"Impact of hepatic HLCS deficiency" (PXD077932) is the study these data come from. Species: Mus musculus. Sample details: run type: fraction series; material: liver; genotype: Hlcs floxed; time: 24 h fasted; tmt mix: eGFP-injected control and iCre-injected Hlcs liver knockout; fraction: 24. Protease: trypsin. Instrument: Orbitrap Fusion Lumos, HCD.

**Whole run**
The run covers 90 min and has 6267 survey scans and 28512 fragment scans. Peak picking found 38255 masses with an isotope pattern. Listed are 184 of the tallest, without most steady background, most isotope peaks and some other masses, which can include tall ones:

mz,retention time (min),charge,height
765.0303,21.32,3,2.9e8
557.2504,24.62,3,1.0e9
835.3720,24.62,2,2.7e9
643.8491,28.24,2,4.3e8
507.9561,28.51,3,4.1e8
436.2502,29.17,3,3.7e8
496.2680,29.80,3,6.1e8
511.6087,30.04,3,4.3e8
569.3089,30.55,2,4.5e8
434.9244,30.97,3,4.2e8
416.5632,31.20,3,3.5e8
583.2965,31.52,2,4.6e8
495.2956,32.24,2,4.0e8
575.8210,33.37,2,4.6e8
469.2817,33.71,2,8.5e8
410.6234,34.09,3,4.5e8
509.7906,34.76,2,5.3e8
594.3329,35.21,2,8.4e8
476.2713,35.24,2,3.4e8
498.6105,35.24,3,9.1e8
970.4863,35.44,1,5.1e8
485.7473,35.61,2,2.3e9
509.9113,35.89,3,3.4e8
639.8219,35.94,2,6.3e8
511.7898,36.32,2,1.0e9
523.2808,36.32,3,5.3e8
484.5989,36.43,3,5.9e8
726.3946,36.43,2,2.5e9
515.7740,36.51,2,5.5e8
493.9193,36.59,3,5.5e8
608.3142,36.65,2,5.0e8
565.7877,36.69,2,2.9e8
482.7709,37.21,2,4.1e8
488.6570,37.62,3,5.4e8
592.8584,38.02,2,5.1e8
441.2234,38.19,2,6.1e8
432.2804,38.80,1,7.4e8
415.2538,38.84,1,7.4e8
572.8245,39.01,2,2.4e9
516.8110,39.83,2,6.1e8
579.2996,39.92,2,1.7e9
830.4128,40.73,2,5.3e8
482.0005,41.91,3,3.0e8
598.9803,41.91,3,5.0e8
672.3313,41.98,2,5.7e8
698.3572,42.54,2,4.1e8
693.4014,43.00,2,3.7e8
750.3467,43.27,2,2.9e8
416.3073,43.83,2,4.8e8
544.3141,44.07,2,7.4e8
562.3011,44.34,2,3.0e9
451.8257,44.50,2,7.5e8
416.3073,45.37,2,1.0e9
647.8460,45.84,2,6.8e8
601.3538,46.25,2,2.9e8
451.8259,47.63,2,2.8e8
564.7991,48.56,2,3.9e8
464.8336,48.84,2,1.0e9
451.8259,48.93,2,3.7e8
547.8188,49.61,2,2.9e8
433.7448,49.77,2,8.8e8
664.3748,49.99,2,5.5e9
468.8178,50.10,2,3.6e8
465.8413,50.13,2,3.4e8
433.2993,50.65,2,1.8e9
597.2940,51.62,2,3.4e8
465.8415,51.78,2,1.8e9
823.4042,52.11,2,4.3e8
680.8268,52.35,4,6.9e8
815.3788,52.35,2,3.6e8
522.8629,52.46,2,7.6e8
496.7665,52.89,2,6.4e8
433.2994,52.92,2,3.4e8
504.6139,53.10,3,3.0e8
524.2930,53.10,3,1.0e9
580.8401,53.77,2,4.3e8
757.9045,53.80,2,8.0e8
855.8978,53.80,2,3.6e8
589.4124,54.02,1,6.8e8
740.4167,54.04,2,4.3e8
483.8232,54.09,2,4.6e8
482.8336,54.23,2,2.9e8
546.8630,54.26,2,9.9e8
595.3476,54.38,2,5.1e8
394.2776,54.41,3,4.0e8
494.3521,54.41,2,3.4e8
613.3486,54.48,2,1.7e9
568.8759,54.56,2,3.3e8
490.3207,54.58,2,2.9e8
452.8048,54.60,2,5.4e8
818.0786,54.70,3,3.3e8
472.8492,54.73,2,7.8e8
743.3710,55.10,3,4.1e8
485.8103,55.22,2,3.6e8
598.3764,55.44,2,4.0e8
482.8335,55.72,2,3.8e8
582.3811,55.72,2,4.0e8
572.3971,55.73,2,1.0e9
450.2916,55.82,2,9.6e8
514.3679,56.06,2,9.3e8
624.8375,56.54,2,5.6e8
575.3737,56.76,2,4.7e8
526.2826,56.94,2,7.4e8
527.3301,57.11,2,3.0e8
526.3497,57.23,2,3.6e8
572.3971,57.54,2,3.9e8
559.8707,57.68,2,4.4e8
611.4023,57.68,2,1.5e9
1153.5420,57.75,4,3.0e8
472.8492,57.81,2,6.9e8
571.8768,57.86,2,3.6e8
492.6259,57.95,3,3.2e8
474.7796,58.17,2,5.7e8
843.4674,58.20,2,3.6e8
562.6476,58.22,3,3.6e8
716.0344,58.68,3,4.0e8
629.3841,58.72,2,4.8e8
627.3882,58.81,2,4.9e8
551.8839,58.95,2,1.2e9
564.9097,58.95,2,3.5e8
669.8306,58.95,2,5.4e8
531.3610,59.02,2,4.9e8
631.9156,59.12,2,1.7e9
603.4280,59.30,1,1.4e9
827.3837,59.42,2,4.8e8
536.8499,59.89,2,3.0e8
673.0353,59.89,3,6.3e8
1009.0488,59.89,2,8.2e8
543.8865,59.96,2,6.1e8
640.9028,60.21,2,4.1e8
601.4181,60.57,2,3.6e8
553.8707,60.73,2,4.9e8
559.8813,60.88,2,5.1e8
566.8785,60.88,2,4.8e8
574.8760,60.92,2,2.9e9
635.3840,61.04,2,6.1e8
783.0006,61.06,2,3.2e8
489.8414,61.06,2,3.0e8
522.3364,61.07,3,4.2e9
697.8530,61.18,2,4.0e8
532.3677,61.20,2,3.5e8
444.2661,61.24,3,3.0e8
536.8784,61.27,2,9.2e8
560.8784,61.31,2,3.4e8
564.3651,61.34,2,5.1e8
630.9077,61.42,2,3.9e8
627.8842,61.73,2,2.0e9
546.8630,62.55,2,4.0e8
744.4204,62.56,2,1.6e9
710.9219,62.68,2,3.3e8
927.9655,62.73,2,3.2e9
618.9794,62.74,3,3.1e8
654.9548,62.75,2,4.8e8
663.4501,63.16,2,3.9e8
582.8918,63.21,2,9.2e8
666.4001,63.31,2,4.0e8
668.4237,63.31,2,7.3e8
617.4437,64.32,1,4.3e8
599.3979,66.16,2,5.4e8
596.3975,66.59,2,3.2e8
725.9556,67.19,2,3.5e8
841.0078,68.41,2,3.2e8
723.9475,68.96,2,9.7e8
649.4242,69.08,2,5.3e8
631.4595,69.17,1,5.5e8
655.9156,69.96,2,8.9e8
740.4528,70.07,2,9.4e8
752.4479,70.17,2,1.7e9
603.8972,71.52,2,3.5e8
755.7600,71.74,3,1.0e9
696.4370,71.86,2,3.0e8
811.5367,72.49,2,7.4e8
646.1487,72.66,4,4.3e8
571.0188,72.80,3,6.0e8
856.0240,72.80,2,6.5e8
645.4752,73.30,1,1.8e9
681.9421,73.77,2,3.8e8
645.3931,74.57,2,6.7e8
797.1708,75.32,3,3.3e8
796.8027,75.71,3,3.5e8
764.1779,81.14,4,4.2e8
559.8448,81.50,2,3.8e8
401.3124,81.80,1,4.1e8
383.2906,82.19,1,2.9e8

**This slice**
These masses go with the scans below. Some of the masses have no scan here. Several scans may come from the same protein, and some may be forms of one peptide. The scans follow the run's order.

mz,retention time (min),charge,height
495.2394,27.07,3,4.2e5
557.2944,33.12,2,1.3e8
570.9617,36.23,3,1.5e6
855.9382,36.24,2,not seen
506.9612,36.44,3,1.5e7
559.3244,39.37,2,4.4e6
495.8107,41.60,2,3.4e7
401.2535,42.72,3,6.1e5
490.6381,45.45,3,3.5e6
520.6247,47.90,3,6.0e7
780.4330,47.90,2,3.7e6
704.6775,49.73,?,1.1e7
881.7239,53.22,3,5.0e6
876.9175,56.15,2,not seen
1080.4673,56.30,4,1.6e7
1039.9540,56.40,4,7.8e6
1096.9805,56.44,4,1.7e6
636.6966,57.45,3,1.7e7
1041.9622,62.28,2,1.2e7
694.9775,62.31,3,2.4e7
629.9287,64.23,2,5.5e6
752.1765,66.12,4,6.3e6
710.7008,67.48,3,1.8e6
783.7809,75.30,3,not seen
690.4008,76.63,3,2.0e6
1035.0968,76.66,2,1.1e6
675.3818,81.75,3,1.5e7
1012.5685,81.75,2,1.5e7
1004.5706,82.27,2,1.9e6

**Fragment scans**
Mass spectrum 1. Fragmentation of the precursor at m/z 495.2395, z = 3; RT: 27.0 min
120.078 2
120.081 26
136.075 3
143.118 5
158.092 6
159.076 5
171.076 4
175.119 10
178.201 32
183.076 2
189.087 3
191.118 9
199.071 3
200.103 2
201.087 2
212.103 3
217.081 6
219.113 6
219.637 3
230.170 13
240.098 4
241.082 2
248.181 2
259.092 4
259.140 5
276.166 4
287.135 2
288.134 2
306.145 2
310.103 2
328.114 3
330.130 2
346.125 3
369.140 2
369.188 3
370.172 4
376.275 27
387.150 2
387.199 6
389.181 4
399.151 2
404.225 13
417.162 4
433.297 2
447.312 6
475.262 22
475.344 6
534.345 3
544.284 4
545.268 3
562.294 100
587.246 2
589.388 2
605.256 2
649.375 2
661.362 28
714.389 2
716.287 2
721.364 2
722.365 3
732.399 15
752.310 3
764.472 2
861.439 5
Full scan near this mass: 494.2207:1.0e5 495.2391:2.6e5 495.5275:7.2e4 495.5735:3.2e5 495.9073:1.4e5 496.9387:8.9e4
Assigned peaks: y1 +R at 175.12, y2 +T at 276.17, y3 +Q at 404.23, y4 +A at 475.26, y5 +S at 562.29, y6 +V at 661.36, y7 +A at 732.40, y8 +E at 861.44, b2 +FA at 219.11, b3 +S at 306.15, b7 at 752.31, y1-NH3 at 158.09, y2-NH3 at 259.14, y3-NH3 at 387.20, y5-H2O at 544.28, y5-NH3 at 545.27, y7-H2O at 714.39, b3-H2O at 288.13, b4-H2O at 389.18, b6-H2O at 605.26, a2 at 191.12, internal AS at 159.08, internal ST-H2O at 171.08, internal EA-H2O at 183.08, internal ST at 189.09, internal SE-H2O at 199.07, internal AQ at 200.10, internal EA at 201.09, internal SE at 217.08, internal EE-H2O at 241.08, internal EE at 259.09, internal SAQ at 287.14, internal SEE-H2O at 328.11, internal EEA at 330.13, internal SEE at 346.13, internal SEEA at 417.16, imm(F) at 120.08
Call: FASTSEEAVSAQTR
P(correct): 0.99
Runners-up: none
Protein: CAP-Gly domain-containing linker protein 1 (Clip1, Q922J3)

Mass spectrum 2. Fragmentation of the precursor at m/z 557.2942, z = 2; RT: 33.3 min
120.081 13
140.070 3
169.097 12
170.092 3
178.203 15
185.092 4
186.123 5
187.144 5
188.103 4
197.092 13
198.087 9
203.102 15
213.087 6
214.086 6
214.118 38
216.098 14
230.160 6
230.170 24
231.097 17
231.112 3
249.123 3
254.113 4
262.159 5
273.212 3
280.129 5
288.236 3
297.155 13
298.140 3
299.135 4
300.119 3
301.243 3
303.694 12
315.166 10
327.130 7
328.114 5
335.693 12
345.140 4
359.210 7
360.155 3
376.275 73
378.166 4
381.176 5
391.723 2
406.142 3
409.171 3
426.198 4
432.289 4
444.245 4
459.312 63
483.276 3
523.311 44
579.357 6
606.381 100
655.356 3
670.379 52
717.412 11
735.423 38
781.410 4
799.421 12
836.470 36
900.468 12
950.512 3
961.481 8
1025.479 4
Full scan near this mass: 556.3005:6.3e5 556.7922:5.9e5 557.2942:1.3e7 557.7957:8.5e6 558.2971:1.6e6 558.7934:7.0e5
Assigned peaks: y1 +K(+229.16) at 376.28, y2 +M(+15.99) at 523.31, y3 +F at 670.38, y4 +E at 799.42, y5 +T at 900.47, b2 +VN at 214.12, b3 +T at 315.17, y2-CH4SO at 459.31, y3-CH4SO at 606.38, y4-CH4SO at 735.42, y4-H2O at 781.41, y5-CH4SO at 836.47, y6-CH4SO at 950.51, b2-NH3 at 197.09, b3-H2O at 297.16, b3-NH3 at 298.14, b4-H2O at 426.20, a2 at 186.12, internal NTE-H2O at 327.13, internal NTE at 345.14, internal TEF-H2O at 360.16, internal TEF at 378.17, imm(F) at 120.08, tag ion at 230.17
Call: VNTEFM(+15.99)K(+229.16)
P(correct): 0.99
Runners-up: none
Protein: Tripeptidyl-peptidase 1 (Tpp1, O89023)

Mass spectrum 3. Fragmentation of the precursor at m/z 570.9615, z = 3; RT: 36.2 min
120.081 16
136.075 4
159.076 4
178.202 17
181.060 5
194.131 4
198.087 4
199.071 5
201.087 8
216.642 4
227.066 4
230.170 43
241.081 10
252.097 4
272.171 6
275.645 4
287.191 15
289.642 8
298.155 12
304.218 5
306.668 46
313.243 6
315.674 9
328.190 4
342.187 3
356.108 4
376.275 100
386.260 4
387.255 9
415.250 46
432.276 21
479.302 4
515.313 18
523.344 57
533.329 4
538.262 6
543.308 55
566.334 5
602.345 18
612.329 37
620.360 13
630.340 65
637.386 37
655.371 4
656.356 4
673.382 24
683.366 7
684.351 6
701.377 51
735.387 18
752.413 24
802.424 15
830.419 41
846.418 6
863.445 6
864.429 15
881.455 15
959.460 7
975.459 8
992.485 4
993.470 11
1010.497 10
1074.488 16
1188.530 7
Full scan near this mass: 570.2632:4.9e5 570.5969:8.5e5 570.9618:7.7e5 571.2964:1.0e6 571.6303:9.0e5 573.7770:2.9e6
Assigned peaks: y1 +K(+229.16) at 376.28, y2 +F at 523.34, y3 +N at 637.39, y4 +D at 752.41, y5 +E at 881.46, y6 +E at 1010.50, b1 +(+229.16)-G at 287.19, b2 +Q at 415.25, b3 +Q at 543.31, b4 +S at 630.34, b5 +A at 701.38, b6 +E at 830.42, b7 +E at 959.46, b8 +D at 1074.49, b9 +N at 1188.53, y3-NH3 at 620.36, y4-NH3 at 735.39, y5-H2O at 863.45, y5-NH3 at 864.43, y6-H2O at 992.49, y6-NH3 at 993.47, b4-H2O at 612.33, b5-H2O at 683.37, b5-NH3 at 684.35, a2 at 387.26, a3 at 515.31, a4 at 602.35, a5 at 673.38, a6 at 802.42, internal SA at 159.08, internal AE at 201.09, imm(F) at 120.08, tag ion at 230.17
Call: (+229.16)-GQQSAEEDNFK(+229.16)
P(correct): 0.99
Runners-up: none
Protein: Mortality factor 4-like protein 2 (Morf4l2, Q9R0Q4)

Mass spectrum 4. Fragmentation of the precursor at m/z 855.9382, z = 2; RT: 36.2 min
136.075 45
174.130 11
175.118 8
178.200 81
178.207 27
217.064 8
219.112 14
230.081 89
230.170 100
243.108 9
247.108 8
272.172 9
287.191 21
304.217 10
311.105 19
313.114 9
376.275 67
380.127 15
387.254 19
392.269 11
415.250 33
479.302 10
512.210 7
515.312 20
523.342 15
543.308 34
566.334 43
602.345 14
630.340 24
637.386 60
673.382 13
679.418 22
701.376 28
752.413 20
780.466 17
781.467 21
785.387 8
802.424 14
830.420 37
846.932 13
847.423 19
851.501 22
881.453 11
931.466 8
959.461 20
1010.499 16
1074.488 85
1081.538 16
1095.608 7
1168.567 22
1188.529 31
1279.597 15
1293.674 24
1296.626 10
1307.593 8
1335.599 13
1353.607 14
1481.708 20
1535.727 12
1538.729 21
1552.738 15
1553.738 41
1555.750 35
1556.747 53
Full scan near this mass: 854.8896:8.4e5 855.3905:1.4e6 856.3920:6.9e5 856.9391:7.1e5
The same neutral mass as scan 3, at another charge and at about the same time. The peaks in common include scan 3's b8, b9, y1, y2, y3, y4, y5 and y6.
Assigned peaks: y1 +K(+229.16) at 376.28, y2 +F at 523.34, y3 +N at 637.39, y4 +D at 752.41, y5 +E at 881.45, y6 +E at 1010.50, y7 +A at 1081.54, y8 +S at 1168.57, y9 +Q at 1296.63, b1 +(+229.16)-G at 287.19, b2 +Q at 415.25, b3 +Q at 543.31, b4 +S at 630.34, b5 +A at 701.38, b6 +E at 830.42, b7 +E at 959.46, b8 +D at 1074.49, b9 +N at 1188.53, b10 +F at 1335.60, y9-NH3 at 1279.60, a2 at 387.25, a3 at 515.31, a4 at 602.35, a5 at 673.38, a6 at 802.42, a7 at 931.47, precursor-H2O²⁺ at 846.93, precursor-NH3²⁺ at 847.42, tag ion at 230.17
Call: (+229.16)-GQQSAEEDNFK(+229.16)
P(correct): 0.99
Runners-up: none
Protein: Mortality factor 4-like protein 2 (Morf4l2, Q9R0Q4)

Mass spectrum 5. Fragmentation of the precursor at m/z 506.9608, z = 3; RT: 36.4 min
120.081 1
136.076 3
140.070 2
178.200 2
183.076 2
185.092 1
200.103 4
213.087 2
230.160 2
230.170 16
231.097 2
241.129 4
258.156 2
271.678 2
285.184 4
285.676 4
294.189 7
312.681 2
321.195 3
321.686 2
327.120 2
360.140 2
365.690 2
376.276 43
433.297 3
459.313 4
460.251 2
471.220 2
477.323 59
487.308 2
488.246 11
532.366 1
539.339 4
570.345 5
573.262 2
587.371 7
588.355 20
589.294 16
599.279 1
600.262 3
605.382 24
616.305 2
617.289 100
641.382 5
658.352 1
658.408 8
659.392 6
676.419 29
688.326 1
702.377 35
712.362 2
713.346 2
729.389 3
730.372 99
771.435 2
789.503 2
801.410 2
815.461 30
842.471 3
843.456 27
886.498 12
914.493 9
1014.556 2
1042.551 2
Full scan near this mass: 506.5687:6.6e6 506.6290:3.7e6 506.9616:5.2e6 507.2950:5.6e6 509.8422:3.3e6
Assigned peaks: y1 +K(+229.16) at 376.28, y2 +T at 477.32, y3 +Q at 605.38, y4 +A at 676.42, y5 +I at 789.50, b2 +TR at 258.16, b4 +TE at 488.25, b5 +E at 617.29, b6 +L at 730.37, b6²⁺ at 365.69, b7 +I at 843.46, b8 +A at 914.49, b9 +Q at 1042.55, y2-H2O at 459.31, y3-H2O at 587.37, y3-NH3 at 588.36, y3-H2O²⁺ at 294.19, y4-H2O at 658.41, y4-NH3 at 659.39, b2-NH3 at 241.13, b4-NH3 at 471.22, b5-H2O at 599.28, b5-NH3 at 600.26, b6-H2O at 712.36, b6-NH3 at 713.35, a2 at 230.16, a4 at 460.25, a5 at 589.29, a6 at 702.38, a7 at 815.46, a8 at 886.50, a9 at 1014.56, internal AQ at 200.10, internal TE-H2O at 213.09, internal TE at 231.10, internal TEE at 360.14, tag ion at 230.17
Call: TRTEELIAQTK(+229.16)
P(correct): 0.99
Runners-up: none
Protein: Neurolysin, mitochondrial (Nln, Q91YP2)

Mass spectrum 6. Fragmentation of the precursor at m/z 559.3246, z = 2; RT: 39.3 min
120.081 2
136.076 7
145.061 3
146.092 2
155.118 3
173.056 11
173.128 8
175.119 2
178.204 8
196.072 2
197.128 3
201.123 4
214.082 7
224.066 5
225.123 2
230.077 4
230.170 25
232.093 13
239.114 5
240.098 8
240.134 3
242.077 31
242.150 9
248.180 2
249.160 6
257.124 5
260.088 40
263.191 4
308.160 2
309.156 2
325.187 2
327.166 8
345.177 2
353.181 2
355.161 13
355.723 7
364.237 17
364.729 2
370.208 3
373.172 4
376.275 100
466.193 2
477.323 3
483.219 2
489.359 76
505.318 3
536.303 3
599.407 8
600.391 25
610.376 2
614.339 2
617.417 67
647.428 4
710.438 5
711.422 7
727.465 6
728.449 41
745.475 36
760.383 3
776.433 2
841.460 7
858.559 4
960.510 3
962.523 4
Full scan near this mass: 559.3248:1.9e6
Assigned peaks: y1 +K(+229.16) at 376.28, y2 +L at 489.36, y3 +Q at 617.42, y4 +Q at 745.48, y5 +L at 858.56, b2 +DG at 173.06, b3 +S at 260.09, b4 +L at 373.17, y3-H2O at 599.41, y3-NH3 at 600.39, y4-H2O at 727.47, y4-NH3 at 728.45, y4-NH3²⁺ at 364.73, b3-H2O at 242.08, b4-H2O at 355.16, b5-H2O at 483.22, a2 at 145.06, a3 at 232.09, a4 at 345.18, internal SL-CO at 173.13, internal SL at 201.12, internal LQ at 242.15, internal QQ at 257.12, internal LQQ at 370.21, tag ion at 230.17
Call: DGSLQQLK(+229.16)
P(correct): 0.99
Runners-up: none
Protein: Ras and Rab interactor 3 (Rin3, P59729)

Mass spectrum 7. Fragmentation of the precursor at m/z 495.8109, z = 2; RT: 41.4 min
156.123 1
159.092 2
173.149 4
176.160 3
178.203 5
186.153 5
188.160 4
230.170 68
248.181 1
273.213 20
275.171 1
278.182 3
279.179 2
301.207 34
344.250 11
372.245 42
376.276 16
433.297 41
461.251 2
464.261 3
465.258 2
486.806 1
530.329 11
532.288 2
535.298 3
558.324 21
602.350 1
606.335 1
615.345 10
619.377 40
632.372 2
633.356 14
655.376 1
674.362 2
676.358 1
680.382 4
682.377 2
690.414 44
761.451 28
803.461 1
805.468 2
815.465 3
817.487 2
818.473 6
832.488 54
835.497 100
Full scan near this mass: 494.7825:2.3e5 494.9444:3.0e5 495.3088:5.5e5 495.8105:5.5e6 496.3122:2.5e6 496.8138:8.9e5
Assigned peaks: no ion series assigned
Call: unidentified

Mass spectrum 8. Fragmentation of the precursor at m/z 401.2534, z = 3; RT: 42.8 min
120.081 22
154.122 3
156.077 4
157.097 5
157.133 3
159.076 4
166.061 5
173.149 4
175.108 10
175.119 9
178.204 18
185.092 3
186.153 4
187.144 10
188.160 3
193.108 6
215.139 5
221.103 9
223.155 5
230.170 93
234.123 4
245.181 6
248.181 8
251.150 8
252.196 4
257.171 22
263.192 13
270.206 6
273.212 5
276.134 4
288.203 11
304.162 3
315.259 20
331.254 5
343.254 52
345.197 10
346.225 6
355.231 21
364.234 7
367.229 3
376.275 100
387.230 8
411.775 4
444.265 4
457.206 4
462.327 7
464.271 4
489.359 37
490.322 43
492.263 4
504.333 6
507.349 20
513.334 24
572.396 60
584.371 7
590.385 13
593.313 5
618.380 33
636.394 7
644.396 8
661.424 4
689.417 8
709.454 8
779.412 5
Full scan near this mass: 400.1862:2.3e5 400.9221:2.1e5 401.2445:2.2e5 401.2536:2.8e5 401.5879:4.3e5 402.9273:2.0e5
Assigned peaks: y1 +K(+229.16) at 376.28, y2 +H at 513.33, y2²⁺ at 257.17, y3 +A at 584.37, b1 +(+229.16)-L at 343.25, b2 +F at 490.32, b4 +GA at 618.38, b5 +A at 689.42, a1 at 315.26, a2 at 462.33, a4 at 590.39, a5 at 661.42, internal FGA at 276.13, imm(F) at 120.08, tag ion at 230.17
Call: (+229.16)-LFGAAHK(+229.16)
P(correct): 0.95
Runners-up: none
Protein: Large ribosomal subunit protein uL23m (Mrpl23, A0A1B0GSZ9)

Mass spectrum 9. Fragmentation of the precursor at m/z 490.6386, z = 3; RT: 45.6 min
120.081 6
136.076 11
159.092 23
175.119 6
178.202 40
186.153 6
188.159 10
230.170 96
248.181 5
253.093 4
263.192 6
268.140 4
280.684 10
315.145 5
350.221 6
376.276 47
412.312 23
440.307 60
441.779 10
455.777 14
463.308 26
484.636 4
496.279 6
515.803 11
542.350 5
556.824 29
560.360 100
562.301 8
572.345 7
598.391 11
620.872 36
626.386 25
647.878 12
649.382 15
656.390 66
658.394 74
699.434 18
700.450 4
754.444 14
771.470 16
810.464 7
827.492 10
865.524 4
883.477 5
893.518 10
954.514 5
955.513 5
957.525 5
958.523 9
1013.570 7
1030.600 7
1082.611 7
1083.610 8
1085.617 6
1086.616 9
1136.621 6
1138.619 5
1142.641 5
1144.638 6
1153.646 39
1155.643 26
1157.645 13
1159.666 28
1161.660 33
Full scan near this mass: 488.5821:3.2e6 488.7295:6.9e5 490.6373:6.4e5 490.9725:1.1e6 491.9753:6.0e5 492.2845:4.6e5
Assigned peaks: y1 +K(+229.16) at 376.28, y2 +S at 463.31, y3 +P at 560.36, y3²⁺ at 280.68, y6 +WQR at 1030.60, y6²⁺ at 515.80, y7²⁺ +I at 572.35, b2 +(+229.16)-PI at 440.31, b3 +W at 626.39, b4 +Q at 754.44, b5²⁺ +R at 455.78, y3-H2O at 542.35, y4-NH3 at 699.43, y4-NH3²⁺ at 350.22, y5-NH3 at 827.49, y6-NH3 at 1013.57, b5-NH3 at 893.52, a2 at 412.31, a3 at 598.39, precursor-H2O³⁺ at 484.64, imm(W) at 159.09, tag ion at 230.17
Call: (+229.16)-PIWQRPSK(+229.16)
P(correct): 0.99
Runners-up: none
Protein: Endoplasmin (Hsp90b1, P08113)

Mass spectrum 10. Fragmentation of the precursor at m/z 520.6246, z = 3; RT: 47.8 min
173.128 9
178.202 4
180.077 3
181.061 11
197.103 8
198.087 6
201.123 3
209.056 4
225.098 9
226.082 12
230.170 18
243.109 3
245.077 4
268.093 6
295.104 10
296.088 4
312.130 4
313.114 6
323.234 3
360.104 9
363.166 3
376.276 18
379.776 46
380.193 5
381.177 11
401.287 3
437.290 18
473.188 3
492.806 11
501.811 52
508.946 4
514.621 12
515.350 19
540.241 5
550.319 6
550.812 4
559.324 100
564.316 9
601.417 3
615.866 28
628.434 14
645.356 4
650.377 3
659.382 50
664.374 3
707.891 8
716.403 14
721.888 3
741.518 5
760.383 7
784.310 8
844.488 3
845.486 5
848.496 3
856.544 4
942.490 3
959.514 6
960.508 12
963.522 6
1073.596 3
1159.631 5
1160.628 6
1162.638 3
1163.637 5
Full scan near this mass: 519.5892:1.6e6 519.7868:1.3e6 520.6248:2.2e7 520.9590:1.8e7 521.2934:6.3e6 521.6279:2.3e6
Assigned peaks: y1 +K(+229.16) at 376.28, y3²⁺ +IR at 323.23, y4²⁺ +L at 379.78, y5²⁺ +D at 437.29, y6²⁺ +E at 501.81, y7²⁺ +D at 559.32, y8²⁺ +L at 615.87, y9²⁺ +S at 659.38, y10²⁺ +N at 716.40, b2 +QN at 243.11, y2-NH3 at 515.35, y3-NH3 at 628.43, y4-NH3 at 741.52, y5-NH3 at 856.54, y6-H2O²⁺ at 492.81, y7-H2O²⁺ at 550.32, y7-NH3²⁺ at 550.81, y9-H2O²⁺ at 650.38, y10-NH3²⁺ at 707.89, b2-H2O at 225.10, b2-NH3 at 226.08, b3-H2O at 312.13, b3-NH3 at 313.11, b5-H2O at 540.24, b7-H2O at 784.31, precursor-H2O³⁺ at 514.62, internal SL-CO at 173.13, internal SL at 201.12, internal DE at 245.08, internal DED at 360.10, internal LDED at 473.19, tag ion at 230.17
Call: QNSLDEDLIRK(+229.16)
P(correct): 0.99
Runners-up: none
Protein: Ubiquitin-like modifier-activating enzyme 1 (Uba1, Q02053)

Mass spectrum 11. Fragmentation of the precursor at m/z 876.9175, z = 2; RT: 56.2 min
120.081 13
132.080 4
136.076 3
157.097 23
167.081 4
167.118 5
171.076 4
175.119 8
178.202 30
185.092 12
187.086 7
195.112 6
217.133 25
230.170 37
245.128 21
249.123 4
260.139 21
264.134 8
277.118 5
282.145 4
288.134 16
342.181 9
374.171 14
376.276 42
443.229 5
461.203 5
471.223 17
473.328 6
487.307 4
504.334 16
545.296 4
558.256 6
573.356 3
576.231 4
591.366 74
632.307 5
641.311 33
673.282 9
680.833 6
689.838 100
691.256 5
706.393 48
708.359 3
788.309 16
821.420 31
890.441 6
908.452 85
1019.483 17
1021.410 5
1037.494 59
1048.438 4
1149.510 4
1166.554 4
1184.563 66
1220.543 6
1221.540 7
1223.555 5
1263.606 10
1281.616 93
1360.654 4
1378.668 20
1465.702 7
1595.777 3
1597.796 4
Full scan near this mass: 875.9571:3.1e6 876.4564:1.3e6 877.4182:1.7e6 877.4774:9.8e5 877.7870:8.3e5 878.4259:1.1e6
Assigned peaks: y1 +K(+229.16) at 376.28, y2 +Q at 504.33, y3 +S at 591.37, y4 +D at 706.39, y5 +D at 821.42, y6 +S at 908.45, y7 +E at 1037.49, y8 +F at 1184.56, y9 +P at 1281.62, y9²⁺ at 641.31, y10 +P at 1378.67, y10²⁺ at 689.84, y11 +S at 1465.70, b2 +TW at 288.13, y2-NH3 at 487.31, y3-H2O at 573.36, y6-H2O at 890.44, y7-H2O at 1019.48, y8-H2O at 1166.55, y9-H2O at 1263.61, y9-H2O²⁺ at 632.31, y10-H2O at 1360.65, y10-H2O²⁺ at 680.83, a2 at 260.14, internal SP-CO at 157.10, internal SP-H2O at 167.08, internal PP-CO at 167.12, internal SP at 185.09, internal PP at 195.11, internal PF-CO at 217.13, internal PF at 245.13, internal FE-CO at 249.12, internal SPP-H2O at 264.13, internal FE at 277.12, internal SPP at 282.15, internal PPF at 342.18, internal PFE at 374.17, internal PFES at 461.20, internal PPFE at 471.22, internal PPFES at 558.26, internal PFESD at 576.23, internal PPFESD at 673.28, internal PFESDD at 691.26, imm(F) at 120.08, tag ion at 230.17
Call: TWSPPFESDDSQK(+229.16)
P(correct): 0.99
Runners-up: none
Protein: Insulin receptor (Insr, P15208)

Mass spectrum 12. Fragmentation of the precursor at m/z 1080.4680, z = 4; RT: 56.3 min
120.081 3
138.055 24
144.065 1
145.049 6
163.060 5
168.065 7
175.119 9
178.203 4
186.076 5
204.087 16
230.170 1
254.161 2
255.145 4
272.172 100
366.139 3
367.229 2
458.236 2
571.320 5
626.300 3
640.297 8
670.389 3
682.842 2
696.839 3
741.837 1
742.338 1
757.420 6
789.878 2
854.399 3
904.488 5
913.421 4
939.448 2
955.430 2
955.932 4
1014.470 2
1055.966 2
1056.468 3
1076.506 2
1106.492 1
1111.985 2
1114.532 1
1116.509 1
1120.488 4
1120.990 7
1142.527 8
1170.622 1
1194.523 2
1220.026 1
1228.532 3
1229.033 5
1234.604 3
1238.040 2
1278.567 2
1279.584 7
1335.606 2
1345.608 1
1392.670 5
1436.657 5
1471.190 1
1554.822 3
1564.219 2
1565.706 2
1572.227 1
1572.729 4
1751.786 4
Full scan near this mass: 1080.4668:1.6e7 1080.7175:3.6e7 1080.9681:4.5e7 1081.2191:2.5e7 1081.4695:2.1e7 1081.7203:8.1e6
Assigned peaks: no ion series assigned
Call: unassigned

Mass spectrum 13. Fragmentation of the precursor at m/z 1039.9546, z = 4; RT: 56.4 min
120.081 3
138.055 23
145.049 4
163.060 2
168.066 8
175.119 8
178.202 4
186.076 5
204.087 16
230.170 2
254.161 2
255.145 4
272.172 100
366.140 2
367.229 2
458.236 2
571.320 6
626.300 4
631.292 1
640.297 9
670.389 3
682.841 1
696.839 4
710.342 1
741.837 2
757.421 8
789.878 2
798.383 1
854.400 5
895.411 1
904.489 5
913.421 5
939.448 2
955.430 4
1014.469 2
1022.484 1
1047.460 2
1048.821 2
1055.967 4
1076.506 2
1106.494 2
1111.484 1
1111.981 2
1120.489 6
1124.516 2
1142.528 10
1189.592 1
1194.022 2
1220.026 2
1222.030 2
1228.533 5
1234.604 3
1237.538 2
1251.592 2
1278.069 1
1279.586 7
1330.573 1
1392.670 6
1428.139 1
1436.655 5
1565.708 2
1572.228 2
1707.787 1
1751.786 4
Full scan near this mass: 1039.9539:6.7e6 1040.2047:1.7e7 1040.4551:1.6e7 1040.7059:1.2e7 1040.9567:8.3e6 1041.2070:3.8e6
Assigned peaks: no ion series assigned
Call: no peptide assigned

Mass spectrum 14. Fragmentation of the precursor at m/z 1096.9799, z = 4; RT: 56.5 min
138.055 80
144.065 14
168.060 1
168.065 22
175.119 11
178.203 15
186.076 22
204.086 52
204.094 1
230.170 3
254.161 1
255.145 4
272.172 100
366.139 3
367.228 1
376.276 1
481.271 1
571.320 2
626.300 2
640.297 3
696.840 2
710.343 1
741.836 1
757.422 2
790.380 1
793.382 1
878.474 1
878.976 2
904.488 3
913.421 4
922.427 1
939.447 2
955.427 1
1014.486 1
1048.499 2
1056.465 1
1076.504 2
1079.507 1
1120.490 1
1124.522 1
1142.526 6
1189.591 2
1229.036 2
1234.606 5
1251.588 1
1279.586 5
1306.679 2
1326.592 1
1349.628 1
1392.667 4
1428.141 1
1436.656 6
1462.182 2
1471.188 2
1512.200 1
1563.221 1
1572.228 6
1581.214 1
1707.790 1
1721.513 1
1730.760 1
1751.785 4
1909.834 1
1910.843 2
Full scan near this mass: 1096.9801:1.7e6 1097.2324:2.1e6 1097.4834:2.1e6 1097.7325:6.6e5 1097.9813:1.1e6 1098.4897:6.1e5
Assigned peaks: no ion series assigned
Call: no reliable match

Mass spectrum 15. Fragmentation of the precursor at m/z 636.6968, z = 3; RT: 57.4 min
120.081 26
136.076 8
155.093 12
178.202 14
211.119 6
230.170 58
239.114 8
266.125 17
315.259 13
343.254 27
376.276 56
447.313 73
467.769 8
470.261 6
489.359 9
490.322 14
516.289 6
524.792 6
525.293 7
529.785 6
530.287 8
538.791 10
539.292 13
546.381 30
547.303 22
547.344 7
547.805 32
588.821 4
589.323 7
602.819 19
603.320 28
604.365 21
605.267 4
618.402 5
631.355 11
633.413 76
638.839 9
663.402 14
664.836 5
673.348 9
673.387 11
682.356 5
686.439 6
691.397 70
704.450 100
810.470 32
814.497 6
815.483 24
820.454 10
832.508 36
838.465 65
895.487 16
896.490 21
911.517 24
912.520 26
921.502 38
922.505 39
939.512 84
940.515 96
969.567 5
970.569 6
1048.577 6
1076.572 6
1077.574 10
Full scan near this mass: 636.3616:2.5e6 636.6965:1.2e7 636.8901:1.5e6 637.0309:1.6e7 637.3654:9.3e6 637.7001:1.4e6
Assigned peaks: y1 +K(+229.16) at 376.28, y2 +A at 447.31, y3 +V at 546.38, y4 +S at 633.41, y5 +A at 704.45, y6 +Q at 832.51, y7 +H at 969.57, b1 +(+229.16)-L at 343.25, b2 +F at 490.32, b3 +G at 547.34, b4 +G at 604.37, b5 +S at 691.40, b6 +F at 838.47, b7 +T at 939.51, b8 +H at 1076.57, b8²⁺ at 538.79, b9²⁺ +Q at 602.82, y5-H2O at 686.44, y6-H2O at 814.50, y6-NH3 at 815.48, b5-H2O at 673.39, b6-H2O at 820.45, b7-H2O at 921.50, b8-H2O²⁺ at 529.79, a1 at 315.26, a5 at 663.40, a6 at 810.47, a7 at 911.52, a8 at 1048.58, internal TH-CO at 211.12, internal TH at 239.11, internal HQ at 266.13, imm(F) at 120.08, tag ion at 230.17, b8²⁺ isotope at 539.29, b9²⁺ isotope at 603.32, a7 isotope at 912.52, b7-H2O isotope at 922.51, b7 isotope at 940.52
Call: (+229.16)-LFGGSFTHQASVAK(+229.16)
P(correct): 0.99
Runners-up: none
Protein: Tripeptidyl-peptidase 1 (Tpp1, O89023)

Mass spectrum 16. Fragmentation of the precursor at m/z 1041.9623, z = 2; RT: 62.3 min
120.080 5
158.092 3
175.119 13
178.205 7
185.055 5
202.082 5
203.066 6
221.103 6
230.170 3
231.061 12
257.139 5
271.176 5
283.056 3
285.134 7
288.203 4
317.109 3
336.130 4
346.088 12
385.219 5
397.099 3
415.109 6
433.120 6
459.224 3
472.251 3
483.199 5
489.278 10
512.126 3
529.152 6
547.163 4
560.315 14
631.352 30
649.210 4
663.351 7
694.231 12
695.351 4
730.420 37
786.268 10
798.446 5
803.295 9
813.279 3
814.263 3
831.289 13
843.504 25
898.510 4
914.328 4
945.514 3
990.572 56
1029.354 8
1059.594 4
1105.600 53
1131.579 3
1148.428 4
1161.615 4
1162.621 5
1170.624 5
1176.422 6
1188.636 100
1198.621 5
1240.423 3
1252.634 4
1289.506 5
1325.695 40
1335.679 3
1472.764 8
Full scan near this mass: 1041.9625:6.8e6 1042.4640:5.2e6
Assigned peaks: y1 +R at 175.12, y2 +L at 288.20, y4 +SN at 489.28, y5 +A at 560.32, y6 +A at 631.35, y7 +V at 730.42, y8 +I at 843.50, y9 +F at 990.57, y10 +D at 1105.60, y11 +M(+15.99) at 1252.63, y12²⁺ +H at 695.35, b2 +DD at 231.06, b3 +D at 346.09, b4 +S at 433.12, b5 +N at 547.16, b6 +F at 694.23, b7 +H at 831.29, b10 +M(+15.99)DF at 1240.42, y1-NH3 at 158.09, y2-NH3 at 271.18, y3-NH3 at 385.22, y4-NH3 at 472.25, y11-CH4SO at 1188.64, y12-CH4SO at 1325.70, y12-CH4SO²⁺ at 663.35, y13-CH4SO at 1472.76, b4-H2O at 415.11, b5-H2O at 529.15, b7-H2O at 813.28, b7-NH3 at 814.26, b8-CH4SO at 914.33, b9-CH4SO at 1029.35, b10-CH4SO at 1176.42, b11-CH4SO at 1289.51, a2 at 203.07, a7 at 803.30, internal SN at 202.08, internal FH-CO at 257.14, internal FH at 285.13, internal DSN at 317.11, imm(F) at 120.08
Call: DDDSNFHM(+15.99)DFIVAASNLR
P(correct): 0.99
Runners-up: none
Protein: Ubiquitin-like modifier-activating enzyme 1 (Uba1, Q02053) (or a close relative)

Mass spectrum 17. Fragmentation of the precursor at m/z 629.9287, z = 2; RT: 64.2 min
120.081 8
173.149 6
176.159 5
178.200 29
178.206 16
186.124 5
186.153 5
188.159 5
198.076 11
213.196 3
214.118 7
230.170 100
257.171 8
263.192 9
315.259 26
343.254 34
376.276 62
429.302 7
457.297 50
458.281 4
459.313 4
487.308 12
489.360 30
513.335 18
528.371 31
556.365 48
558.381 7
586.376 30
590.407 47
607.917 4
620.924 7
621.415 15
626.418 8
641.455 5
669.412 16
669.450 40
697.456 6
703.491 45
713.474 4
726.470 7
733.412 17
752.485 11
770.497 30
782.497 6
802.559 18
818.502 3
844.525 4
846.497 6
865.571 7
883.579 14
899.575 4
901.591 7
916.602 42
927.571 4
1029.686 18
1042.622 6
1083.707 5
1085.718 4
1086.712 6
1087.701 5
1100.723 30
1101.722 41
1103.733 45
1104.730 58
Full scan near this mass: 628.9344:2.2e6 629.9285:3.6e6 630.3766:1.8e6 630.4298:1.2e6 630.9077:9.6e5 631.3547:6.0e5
Assigned peaks: y1 +K(+229.16) at 376.28, y2 +L at 489.36, y3 +T at 590.41, y4 +L at 703.49, y5 +V at 802.56, y6 +N at 916.60, b1 +(+229.16)-L at 343.25, b2 +N at 457.30, b3 +V at 556.37, b4 +L at 669.45, b5 +T at 770.50, b6 +L at 883.58, y6-NH3 at 899.58, b5-H2O at 752.49, b6-H2O at 865.57, a1 at 315.26, a2 at 429.30, a3 at 528.37, a4 at 641.46, precursor-H2O²⁺ at 620.92, precursor-NH3²⁺ at 621.42, internal NV-CO at 186.12, internal NV at 214.12, tag ion at 230.17
Call: (+229.16)-LNVLTLK(+229.16)
P(correct): 0.99
Runners-up: none
Protein: PTB-containing, cubilin and LRP1-interacting protein (Pid1, Q3UBG2)

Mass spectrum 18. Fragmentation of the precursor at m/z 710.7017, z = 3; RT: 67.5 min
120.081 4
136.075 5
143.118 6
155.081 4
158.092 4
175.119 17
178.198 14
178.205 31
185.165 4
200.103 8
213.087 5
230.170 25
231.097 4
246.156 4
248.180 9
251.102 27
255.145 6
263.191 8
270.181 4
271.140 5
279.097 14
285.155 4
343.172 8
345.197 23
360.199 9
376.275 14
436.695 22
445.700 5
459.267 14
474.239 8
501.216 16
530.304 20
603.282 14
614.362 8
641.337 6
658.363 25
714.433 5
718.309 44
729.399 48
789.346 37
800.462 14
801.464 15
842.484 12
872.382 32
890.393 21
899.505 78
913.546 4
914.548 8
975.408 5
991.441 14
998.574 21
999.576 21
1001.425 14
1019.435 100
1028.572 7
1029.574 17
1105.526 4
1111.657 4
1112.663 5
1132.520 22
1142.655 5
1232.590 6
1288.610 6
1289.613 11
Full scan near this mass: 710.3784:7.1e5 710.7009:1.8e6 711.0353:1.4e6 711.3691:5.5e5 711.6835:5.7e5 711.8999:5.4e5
Assigned peaks: y1 +R at 175.12, y2 +A at 246.16, y3 +N at 360.20, y4 +V at 459.27, y5 +A at 530.30, y6 +Q at 658.36, y7 +A at 729.40, y8 +L at 842.48, y9 +G at 899.51, y10 +V at 998.57, y11 +L at 1111.66, b1 +(+229.16)-N(+0.98) at 345.20, b2 +E at 474.24, b3 +E at 603.28, b4 +D at 718.31, b5 +A at 789.35, b6 +T at 890.39, b7 +E at 1019.44, b8 +L at 1132.52, b10 +VG at 1288.61, y1-NH3 at 158.09, y3-NH3 at 343.17, y6-NH3 at 641.34, b6-H2O at 872.38, b7-H2O at 1001.43, a7 at 991.44, internal AQ at 200.10, internal TE-H2O at 213.09, internal TE at 231.10, internal LVG at 270.18, internal AQA at 271.14, internal AVN at 285.16, tag ion at 230.17, y10 isotope at 999.58, y11 isotope at 1112.66
Call: (+229.16)-N(+0.98)EEDATELVGLAQAVNAR
P(correct): 0.99
Runners-up: none
Protein: Ubiquitin-like modifier-activating enzyme 1 (Uba1, Q02053)

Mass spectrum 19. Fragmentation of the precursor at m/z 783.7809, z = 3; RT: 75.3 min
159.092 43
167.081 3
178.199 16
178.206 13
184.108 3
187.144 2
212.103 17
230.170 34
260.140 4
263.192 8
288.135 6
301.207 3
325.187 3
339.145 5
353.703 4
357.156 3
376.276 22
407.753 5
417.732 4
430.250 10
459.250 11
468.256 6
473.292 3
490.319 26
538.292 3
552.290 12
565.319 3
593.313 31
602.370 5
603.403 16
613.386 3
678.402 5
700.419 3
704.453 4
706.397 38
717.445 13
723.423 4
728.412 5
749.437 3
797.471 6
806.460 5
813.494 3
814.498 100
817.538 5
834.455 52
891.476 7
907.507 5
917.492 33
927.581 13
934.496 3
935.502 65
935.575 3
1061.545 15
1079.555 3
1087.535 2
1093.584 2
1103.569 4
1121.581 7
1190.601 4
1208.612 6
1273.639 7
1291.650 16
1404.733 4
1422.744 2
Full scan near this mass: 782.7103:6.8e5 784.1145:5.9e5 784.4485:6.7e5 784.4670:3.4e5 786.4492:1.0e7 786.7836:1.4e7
Assigned peaks: y1 +K(+229.16) at 376.28, y2 +N at 490.32, y3 +I at 603.40, y4 +N at 717.45, y5 +P at 814.50, y5²⁺ at 407.75, y6 +L at 927.58, b1 +(+229.16)-A at 301.21, b2 +E at 430.25, b3 +Y at 593.31, b4 +L at 706.40, b5 +Q at 834.46, b6 +T at 935.50, b7 +W at 1121.58, b8 +S at 1208.61, b10 +TL at 1422.74, y2-NH3 at 473.29, y4-NH3 at 700.42, y5-NH3 at 797.47, y11-H2O²⁺ at 749.44, b6-H2O at 917.49, b7-H2O at 1103.57, b8-H2O at 1190.60, b9-H2O at 1291.65, b10-H2O at 1404.73, a3 at 565.32, a4 at 678.40, a5 at 806.46, a6 at 907.51, a7 at 1093.58, internal PN-CO at 184.11, internal PN at 212.10, internal TW-CO at 260.14, internal TW at 288.14, internal LPN at 325.19, imm(W) at 159.09, tag ion at 230.17
Call: (+229.16)-AEYLQTWSTLLPNINK(+229.16)
P(correct): 0.99
Runners-up: none
Protein: Ectonucleotide pyrophosphatase/phosphodiesterase family member 3 (Enpp3, Q6DYE8)

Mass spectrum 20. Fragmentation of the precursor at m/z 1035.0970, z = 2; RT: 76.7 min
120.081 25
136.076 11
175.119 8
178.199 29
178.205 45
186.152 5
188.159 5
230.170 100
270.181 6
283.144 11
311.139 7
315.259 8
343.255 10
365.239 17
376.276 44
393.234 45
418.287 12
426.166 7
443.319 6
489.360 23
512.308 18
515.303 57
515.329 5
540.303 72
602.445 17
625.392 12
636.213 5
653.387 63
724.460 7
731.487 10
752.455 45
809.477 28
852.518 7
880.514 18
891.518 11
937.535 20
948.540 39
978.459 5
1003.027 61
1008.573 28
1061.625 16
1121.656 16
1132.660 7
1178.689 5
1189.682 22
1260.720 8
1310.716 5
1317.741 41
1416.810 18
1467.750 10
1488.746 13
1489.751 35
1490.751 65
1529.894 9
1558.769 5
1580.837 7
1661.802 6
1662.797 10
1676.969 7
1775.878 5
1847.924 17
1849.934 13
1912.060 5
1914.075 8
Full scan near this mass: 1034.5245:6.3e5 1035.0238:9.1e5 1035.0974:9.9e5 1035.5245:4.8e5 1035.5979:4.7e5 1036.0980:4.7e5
Assigned peaks: y1 +K(+229.16) at 376.28, y2 +L at 489.36, y3 +L at 602.45, y4 +E at 731.49, y5 +C(+57.02) at 891.52, y6 +G at 948.54, y7 +I at 1061.63, y8 +A at 1132.66, y9 +G at 1189.68, y10 +A at 1260.72, y11 +G at 1317.74, y12 +V at 1416.81, y13 +L at 1529.89, y14 +F at 1676.97, b1 +(+229.16)-Y at 393.23, b2 +F at 540.30, b3 +L at 653.39, b4 +V at 752.46, b5 +G at 809.48, b6 +A at 880.51, b7 +G at 937.54, b8 +A at 1008.57, b9 +I at 1121.66, b10 +G at 1178.69, b12 +C(+57.02)E at 1467.75, b13 +L at 1580.84, a1 at 365.24, a2 at 512.31, a3 at 625.39, a4 at 724.46, a6 at 852.52, internal LVG at 270.18, imm(F) at 120.08, imm(Y) at 136.08, tag ion at 230.17
Call: (+229.16)-YFLVGAGAIGC(+57.02)ELLK(+229.16)
P(correct): 0.99
Runners-up: none
Protein: Ubiquitin-like modifier-activating enzyme 1 (Uba1, Q02053) (or a close relative)

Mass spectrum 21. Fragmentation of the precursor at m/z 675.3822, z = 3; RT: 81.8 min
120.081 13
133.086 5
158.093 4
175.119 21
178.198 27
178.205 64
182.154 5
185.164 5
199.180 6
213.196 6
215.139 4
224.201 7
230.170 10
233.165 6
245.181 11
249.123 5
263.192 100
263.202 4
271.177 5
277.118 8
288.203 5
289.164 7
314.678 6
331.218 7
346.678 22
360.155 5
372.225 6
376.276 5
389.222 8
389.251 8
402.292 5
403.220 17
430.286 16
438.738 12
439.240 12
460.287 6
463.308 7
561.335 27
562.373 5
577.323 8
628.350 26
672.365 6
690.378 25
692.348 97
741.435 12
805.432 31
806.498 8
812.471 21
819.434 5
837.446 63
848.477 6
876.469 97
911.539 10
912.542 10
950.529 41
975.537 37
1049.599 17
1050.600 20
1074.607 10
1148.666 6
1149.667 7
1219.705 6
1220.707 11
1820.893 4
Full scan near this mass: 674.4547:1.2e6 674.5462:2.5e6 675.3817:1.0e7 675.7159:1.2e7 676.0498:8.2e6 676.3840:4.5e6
Assigned peaks: y1 +R at 175.12, y2 +L at 288.20, y3 +T at 389.25, y4 +A at 460.29, y5 +T at 561.34, y6 +E at 690.38, y7 +F at 837.45, y8 +L at 950.53, y9 +V at 1049.60, y10 +V at 1148.67, y11 +A at 1219.71, b1 +(+229.16)-T at 331.22, b2 +V at 430.29, b3 +M(+15.99) at 577.32, b4 +D at 692.35, b5 +L at 805.43, b6 +A at 876.47, b7 +V at 975.54, b8 +V at 1074.61, y1-NH3 at 158.09, y2-NH3 at 271.18, y3-NH3 at 372.23, y6-H2O at 672.37, y7-H2O at 819.43, b4-CH4SO at 628.35, b5-CH4SO at 741.44, b6-CH4SO at 812.47, b7-CH4SO at 911.54, a2 at 402.29, a6 at 848.48, internal TL at 215.14, internal FE-CO at 249.12, internal FE at 277.12, imm(F) at 120.08, tag ion at 230.17, b7-CH4SO isotope at 912.54, y9 isotope at 1050.60, y10 isotope at 1149.67
Call: (+229.16)-TVM(+15.99)DLAVVLFETATLR
P(correct): 0.99
Runners-up: none
Protein: Endoplasmin (Hsp90b1, P08113)

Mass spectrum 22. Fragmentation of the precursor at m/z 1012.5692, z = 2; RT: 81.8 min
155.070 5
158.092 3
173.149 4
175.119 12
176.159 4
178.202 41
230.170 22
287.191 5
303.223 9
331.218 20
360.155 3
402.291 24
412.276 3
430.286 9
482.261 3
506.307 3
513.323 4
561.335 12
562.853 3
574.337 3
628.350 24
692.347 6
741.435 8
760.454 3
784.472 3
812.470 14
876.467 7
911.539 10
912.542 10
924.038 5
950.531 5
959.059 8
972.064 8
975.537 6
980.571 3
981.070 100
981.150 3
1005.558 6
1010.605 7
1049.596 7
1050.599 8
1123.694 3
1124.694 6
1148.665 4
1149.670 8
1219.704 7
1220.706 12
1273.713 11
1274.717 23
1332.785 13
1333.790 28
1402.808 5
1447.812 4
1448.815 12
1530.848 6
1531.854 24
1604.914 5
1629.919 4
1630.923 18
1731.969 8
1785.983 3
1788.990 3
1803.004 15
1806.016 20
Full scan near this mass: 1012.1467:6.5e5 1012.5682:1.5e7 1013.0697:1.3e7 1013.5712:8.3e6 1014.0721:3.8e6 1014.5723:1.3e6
Same neutral mass as scan 21, in a different charge state and at about the same time. Recurring here: scan 21's b6, b7, y1, y5, y8, y9, y10 and y11.
Assigned peaks: y1 +R at 175.12, y5 at 561.34, y8 +LFE at 950.53, y9 +V at 1049.60, y10 +V at 1148.67, y11 +A at 1219.70, y12 +L at 1332.79, y13 +D at 1447.81, b1 +(+229.16)-T at 331.22, b2 +V at 430.29, b4 +M(+15.99)D at 692.35, b6 +LA at 876.47, b7 +V at 975.54, y1-NH3 at 158.09, y14-CH4SO at 1530.85, y15-CH4SO at 1629.92, b2-H2O at 412.28, b3-CH4SO at 513.32, b4-CH4SO at 628.35, b5-CH4SO at 741.44, b6-CH4SO at 812.47, b7-CH4SO at 911.54, b8-CH4SO at 1010.61, b9-CH4SO at 1123.69, a1 at 303.22, a2 at 402.29, precursor-CH4SO²⁺ at 980.57, tag ion at 230.17, b7-CH4SO isotope at 912.54, y9 isotope at 1050.60
Call: (+229.16)-TVM(+15.99)DLAVVLFETATLR
P(correct): 0.99
Runners-up: none
Protein: Endoplasmin (Hsp90b1, P08113)

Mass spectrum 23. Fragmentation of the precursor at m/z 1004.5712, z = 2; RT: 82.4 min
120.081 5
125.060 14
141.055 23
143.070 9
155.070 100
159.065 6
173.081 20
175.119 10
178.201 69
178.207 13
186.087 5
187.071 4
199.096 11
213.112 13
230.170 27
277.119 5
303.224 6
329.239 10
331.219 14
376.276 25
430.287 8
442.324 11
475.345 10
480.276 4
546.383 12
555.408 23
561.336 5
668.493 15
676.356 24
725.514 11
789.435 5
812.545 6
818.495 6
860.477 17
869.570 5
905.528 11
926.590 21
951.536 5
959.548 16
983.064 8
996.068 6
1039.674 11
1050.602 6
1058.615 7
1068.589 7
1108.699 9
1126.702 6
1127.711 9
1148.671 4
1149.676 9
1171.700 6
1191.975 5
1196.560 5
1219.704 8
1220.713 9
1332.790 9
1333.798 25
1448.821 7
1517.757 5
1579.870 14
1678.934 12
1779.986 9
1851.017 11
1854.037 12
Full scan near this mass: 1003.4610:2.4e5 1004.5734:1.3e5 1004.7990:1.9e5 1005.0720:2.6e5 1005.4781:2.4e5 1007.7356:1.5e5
Relative to scan 22, this peptide measures about 16.00 Da lighter. Recurring here: that scan's b1, b2, y1, y10, y11 and y12. Moved by the same mass: that scan's b4 to 676.36, b6 to 860.48, b7 to 959.55.
Assigned peaks: y1 +R at 175.12, y10 at 1148.67, y11 +A at 1219.70, y12 +L at 1332.79, b1 +(+229.16)-T at 331.22, b2 +V at 430.29, b4 +MD at 676.36, b5 +L at 789.44, b6 +A at 860.48, b7 +V at 959.55, b8 +V at 1058.62, b9 +L at 1171.70, a1 at 303.22, precursor-NH3²⁺ at 996.07, imm(F) at 120.08, tag ion at 230.17, y11 isotope at 1220.71
Call: (+229.16)-TVMDLAVVLFETATLR
P(correct): 0.99
Runners-up: none
Protein: Endoplasmin (Hsp90b1, P08113)
Further peaks fit a co-eluting peptide: (+229.16)-VLILGSGGLSIGQAGEFDYSGSQAVK(+229.16), charge 3, m/z 1004.55; its peaks: y1 at 376.28, b2 at 442.32, y2 at 475.35, y3 at 546.38, b3 at 555.41, b4 at 668.49, b5 at 725.51, b6 at 812.55, y6 at 818.50, b7 at 869.57, y7 at 905.53, b8 at 926.59, b9 at 1039.67, y8 at 1068.59, b10 at 1126.70

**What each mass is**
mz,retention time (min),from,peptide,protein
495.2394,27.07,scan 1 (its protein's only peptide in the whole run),FASTSEEAVSAQTR,Clip1 (rests on one peptide)
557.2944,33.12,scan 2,VNTEFM(+15.99)K(+229.16),Tpp1
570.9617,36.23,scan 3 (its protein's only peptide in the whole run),(+229.16)-GQQSAEEDNFK(+229.16),Morf4l2 (rests on one peptide)
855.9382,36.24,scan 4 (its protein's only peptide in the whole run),(+229.16)-GQQSAEEDNFK(+229.16),Morf4l2 (rests on one peptide)
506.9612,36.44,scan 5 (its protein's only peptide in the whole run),TRTEELIAQTK(+229.16),Nln (rests on one peptide)
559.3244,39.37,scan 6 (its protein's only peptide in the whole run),DGSLQQLK(+229.16),Rin3 (rests on one peptide)
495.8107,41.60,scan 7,unassigned,-
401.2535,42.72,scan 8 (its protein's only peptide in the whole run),(+229.16)-LFGAAHK(+229.16),Mrpl23 (rests on one peptide)
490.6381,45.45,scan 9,(+229.16)-PIWQRPSK(+229.16),Hsp90b1
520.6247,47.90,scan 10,QNSLDEDLIRK(+229.16),Uba1
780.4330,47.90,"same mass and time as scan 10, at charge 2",QNSLDEDLIRK(+229.16),Uba1
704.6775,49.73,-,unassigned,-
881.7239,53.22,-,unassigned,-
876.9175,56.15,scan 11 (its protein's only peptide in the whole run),TWSPPFESDDSQK(+229.16),Insr (rests on one peptide)
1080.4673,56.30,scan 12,unassigned,-
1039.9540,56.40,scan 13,unassigned,-
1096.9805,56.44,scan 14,unassigned,-
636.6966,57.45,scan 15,(+229.16)-LFGGSFTHQASVAK(+229.16),Tpp1
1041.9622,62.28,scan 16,DDDSNFHM(+15.99)DFIVAASNLR,Uba1 (or a close relative)
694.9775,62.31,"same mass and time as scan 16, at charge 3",DDDSNFHM(+15.99)DFIVAASNLR,Uba1 (or a close relative)
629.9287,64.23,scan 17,(+229.16)-LNVLTLK(+229.16),Pid1
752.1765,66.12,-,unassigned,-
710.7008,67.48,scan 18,(+229.16)-N(+0.98)EEDATELVGLAQAVNAR,Uba1
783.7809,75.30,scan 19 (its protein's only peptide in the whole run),(+229.16)-AEYLQTWSTLLPNINK(+229.16),Enpp3 (rests on one peptide)
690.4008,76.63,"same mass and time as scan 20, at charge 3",(+229.16)-YFLVGAGAIGC(+57.02)ELLK(+229.16),Uba1 (or a close relative)
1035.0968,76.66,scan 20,(+229.16)-YFLVGAGAIGC(+57.02)ELLK(+229.16),Uba1 (or a close relative)
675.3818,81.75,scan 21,(+229.16)-TVM(+15.99)DLAVVLFETATLR,Hsp90b1
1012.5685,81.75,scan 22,(+229.16)-TVM(+15.99)DLAVVLFETATLR,Hsp90b1
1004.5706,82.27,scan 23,(+229.16)-TVMDLAVVLFETATLR,Hsp90b1

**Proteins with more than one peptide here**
- Scans 2 and 15: 2 peptides of Tripeptidyl-peptidase 1 (Tpp1, O89023). These scans cover residues 245-258 and 339-345 of its 562 residues.
- Scans 9, 21, 22 and 23: 2 peptides of Endoplasmin (Hsp90b1, P08113). These scans cover residues 341-348 and 709-724 of its 802 residues.
- Scans 10, 16, 18 and 20: 4 peptides of Ubiquitin-like modifier-activating enzyme 1 (Uba1, Q02053). These scans cover residues 351-368, 375-385, 471-485 and 852-869 of its 1058 residues. 2 of the peptides could also come from a close relative.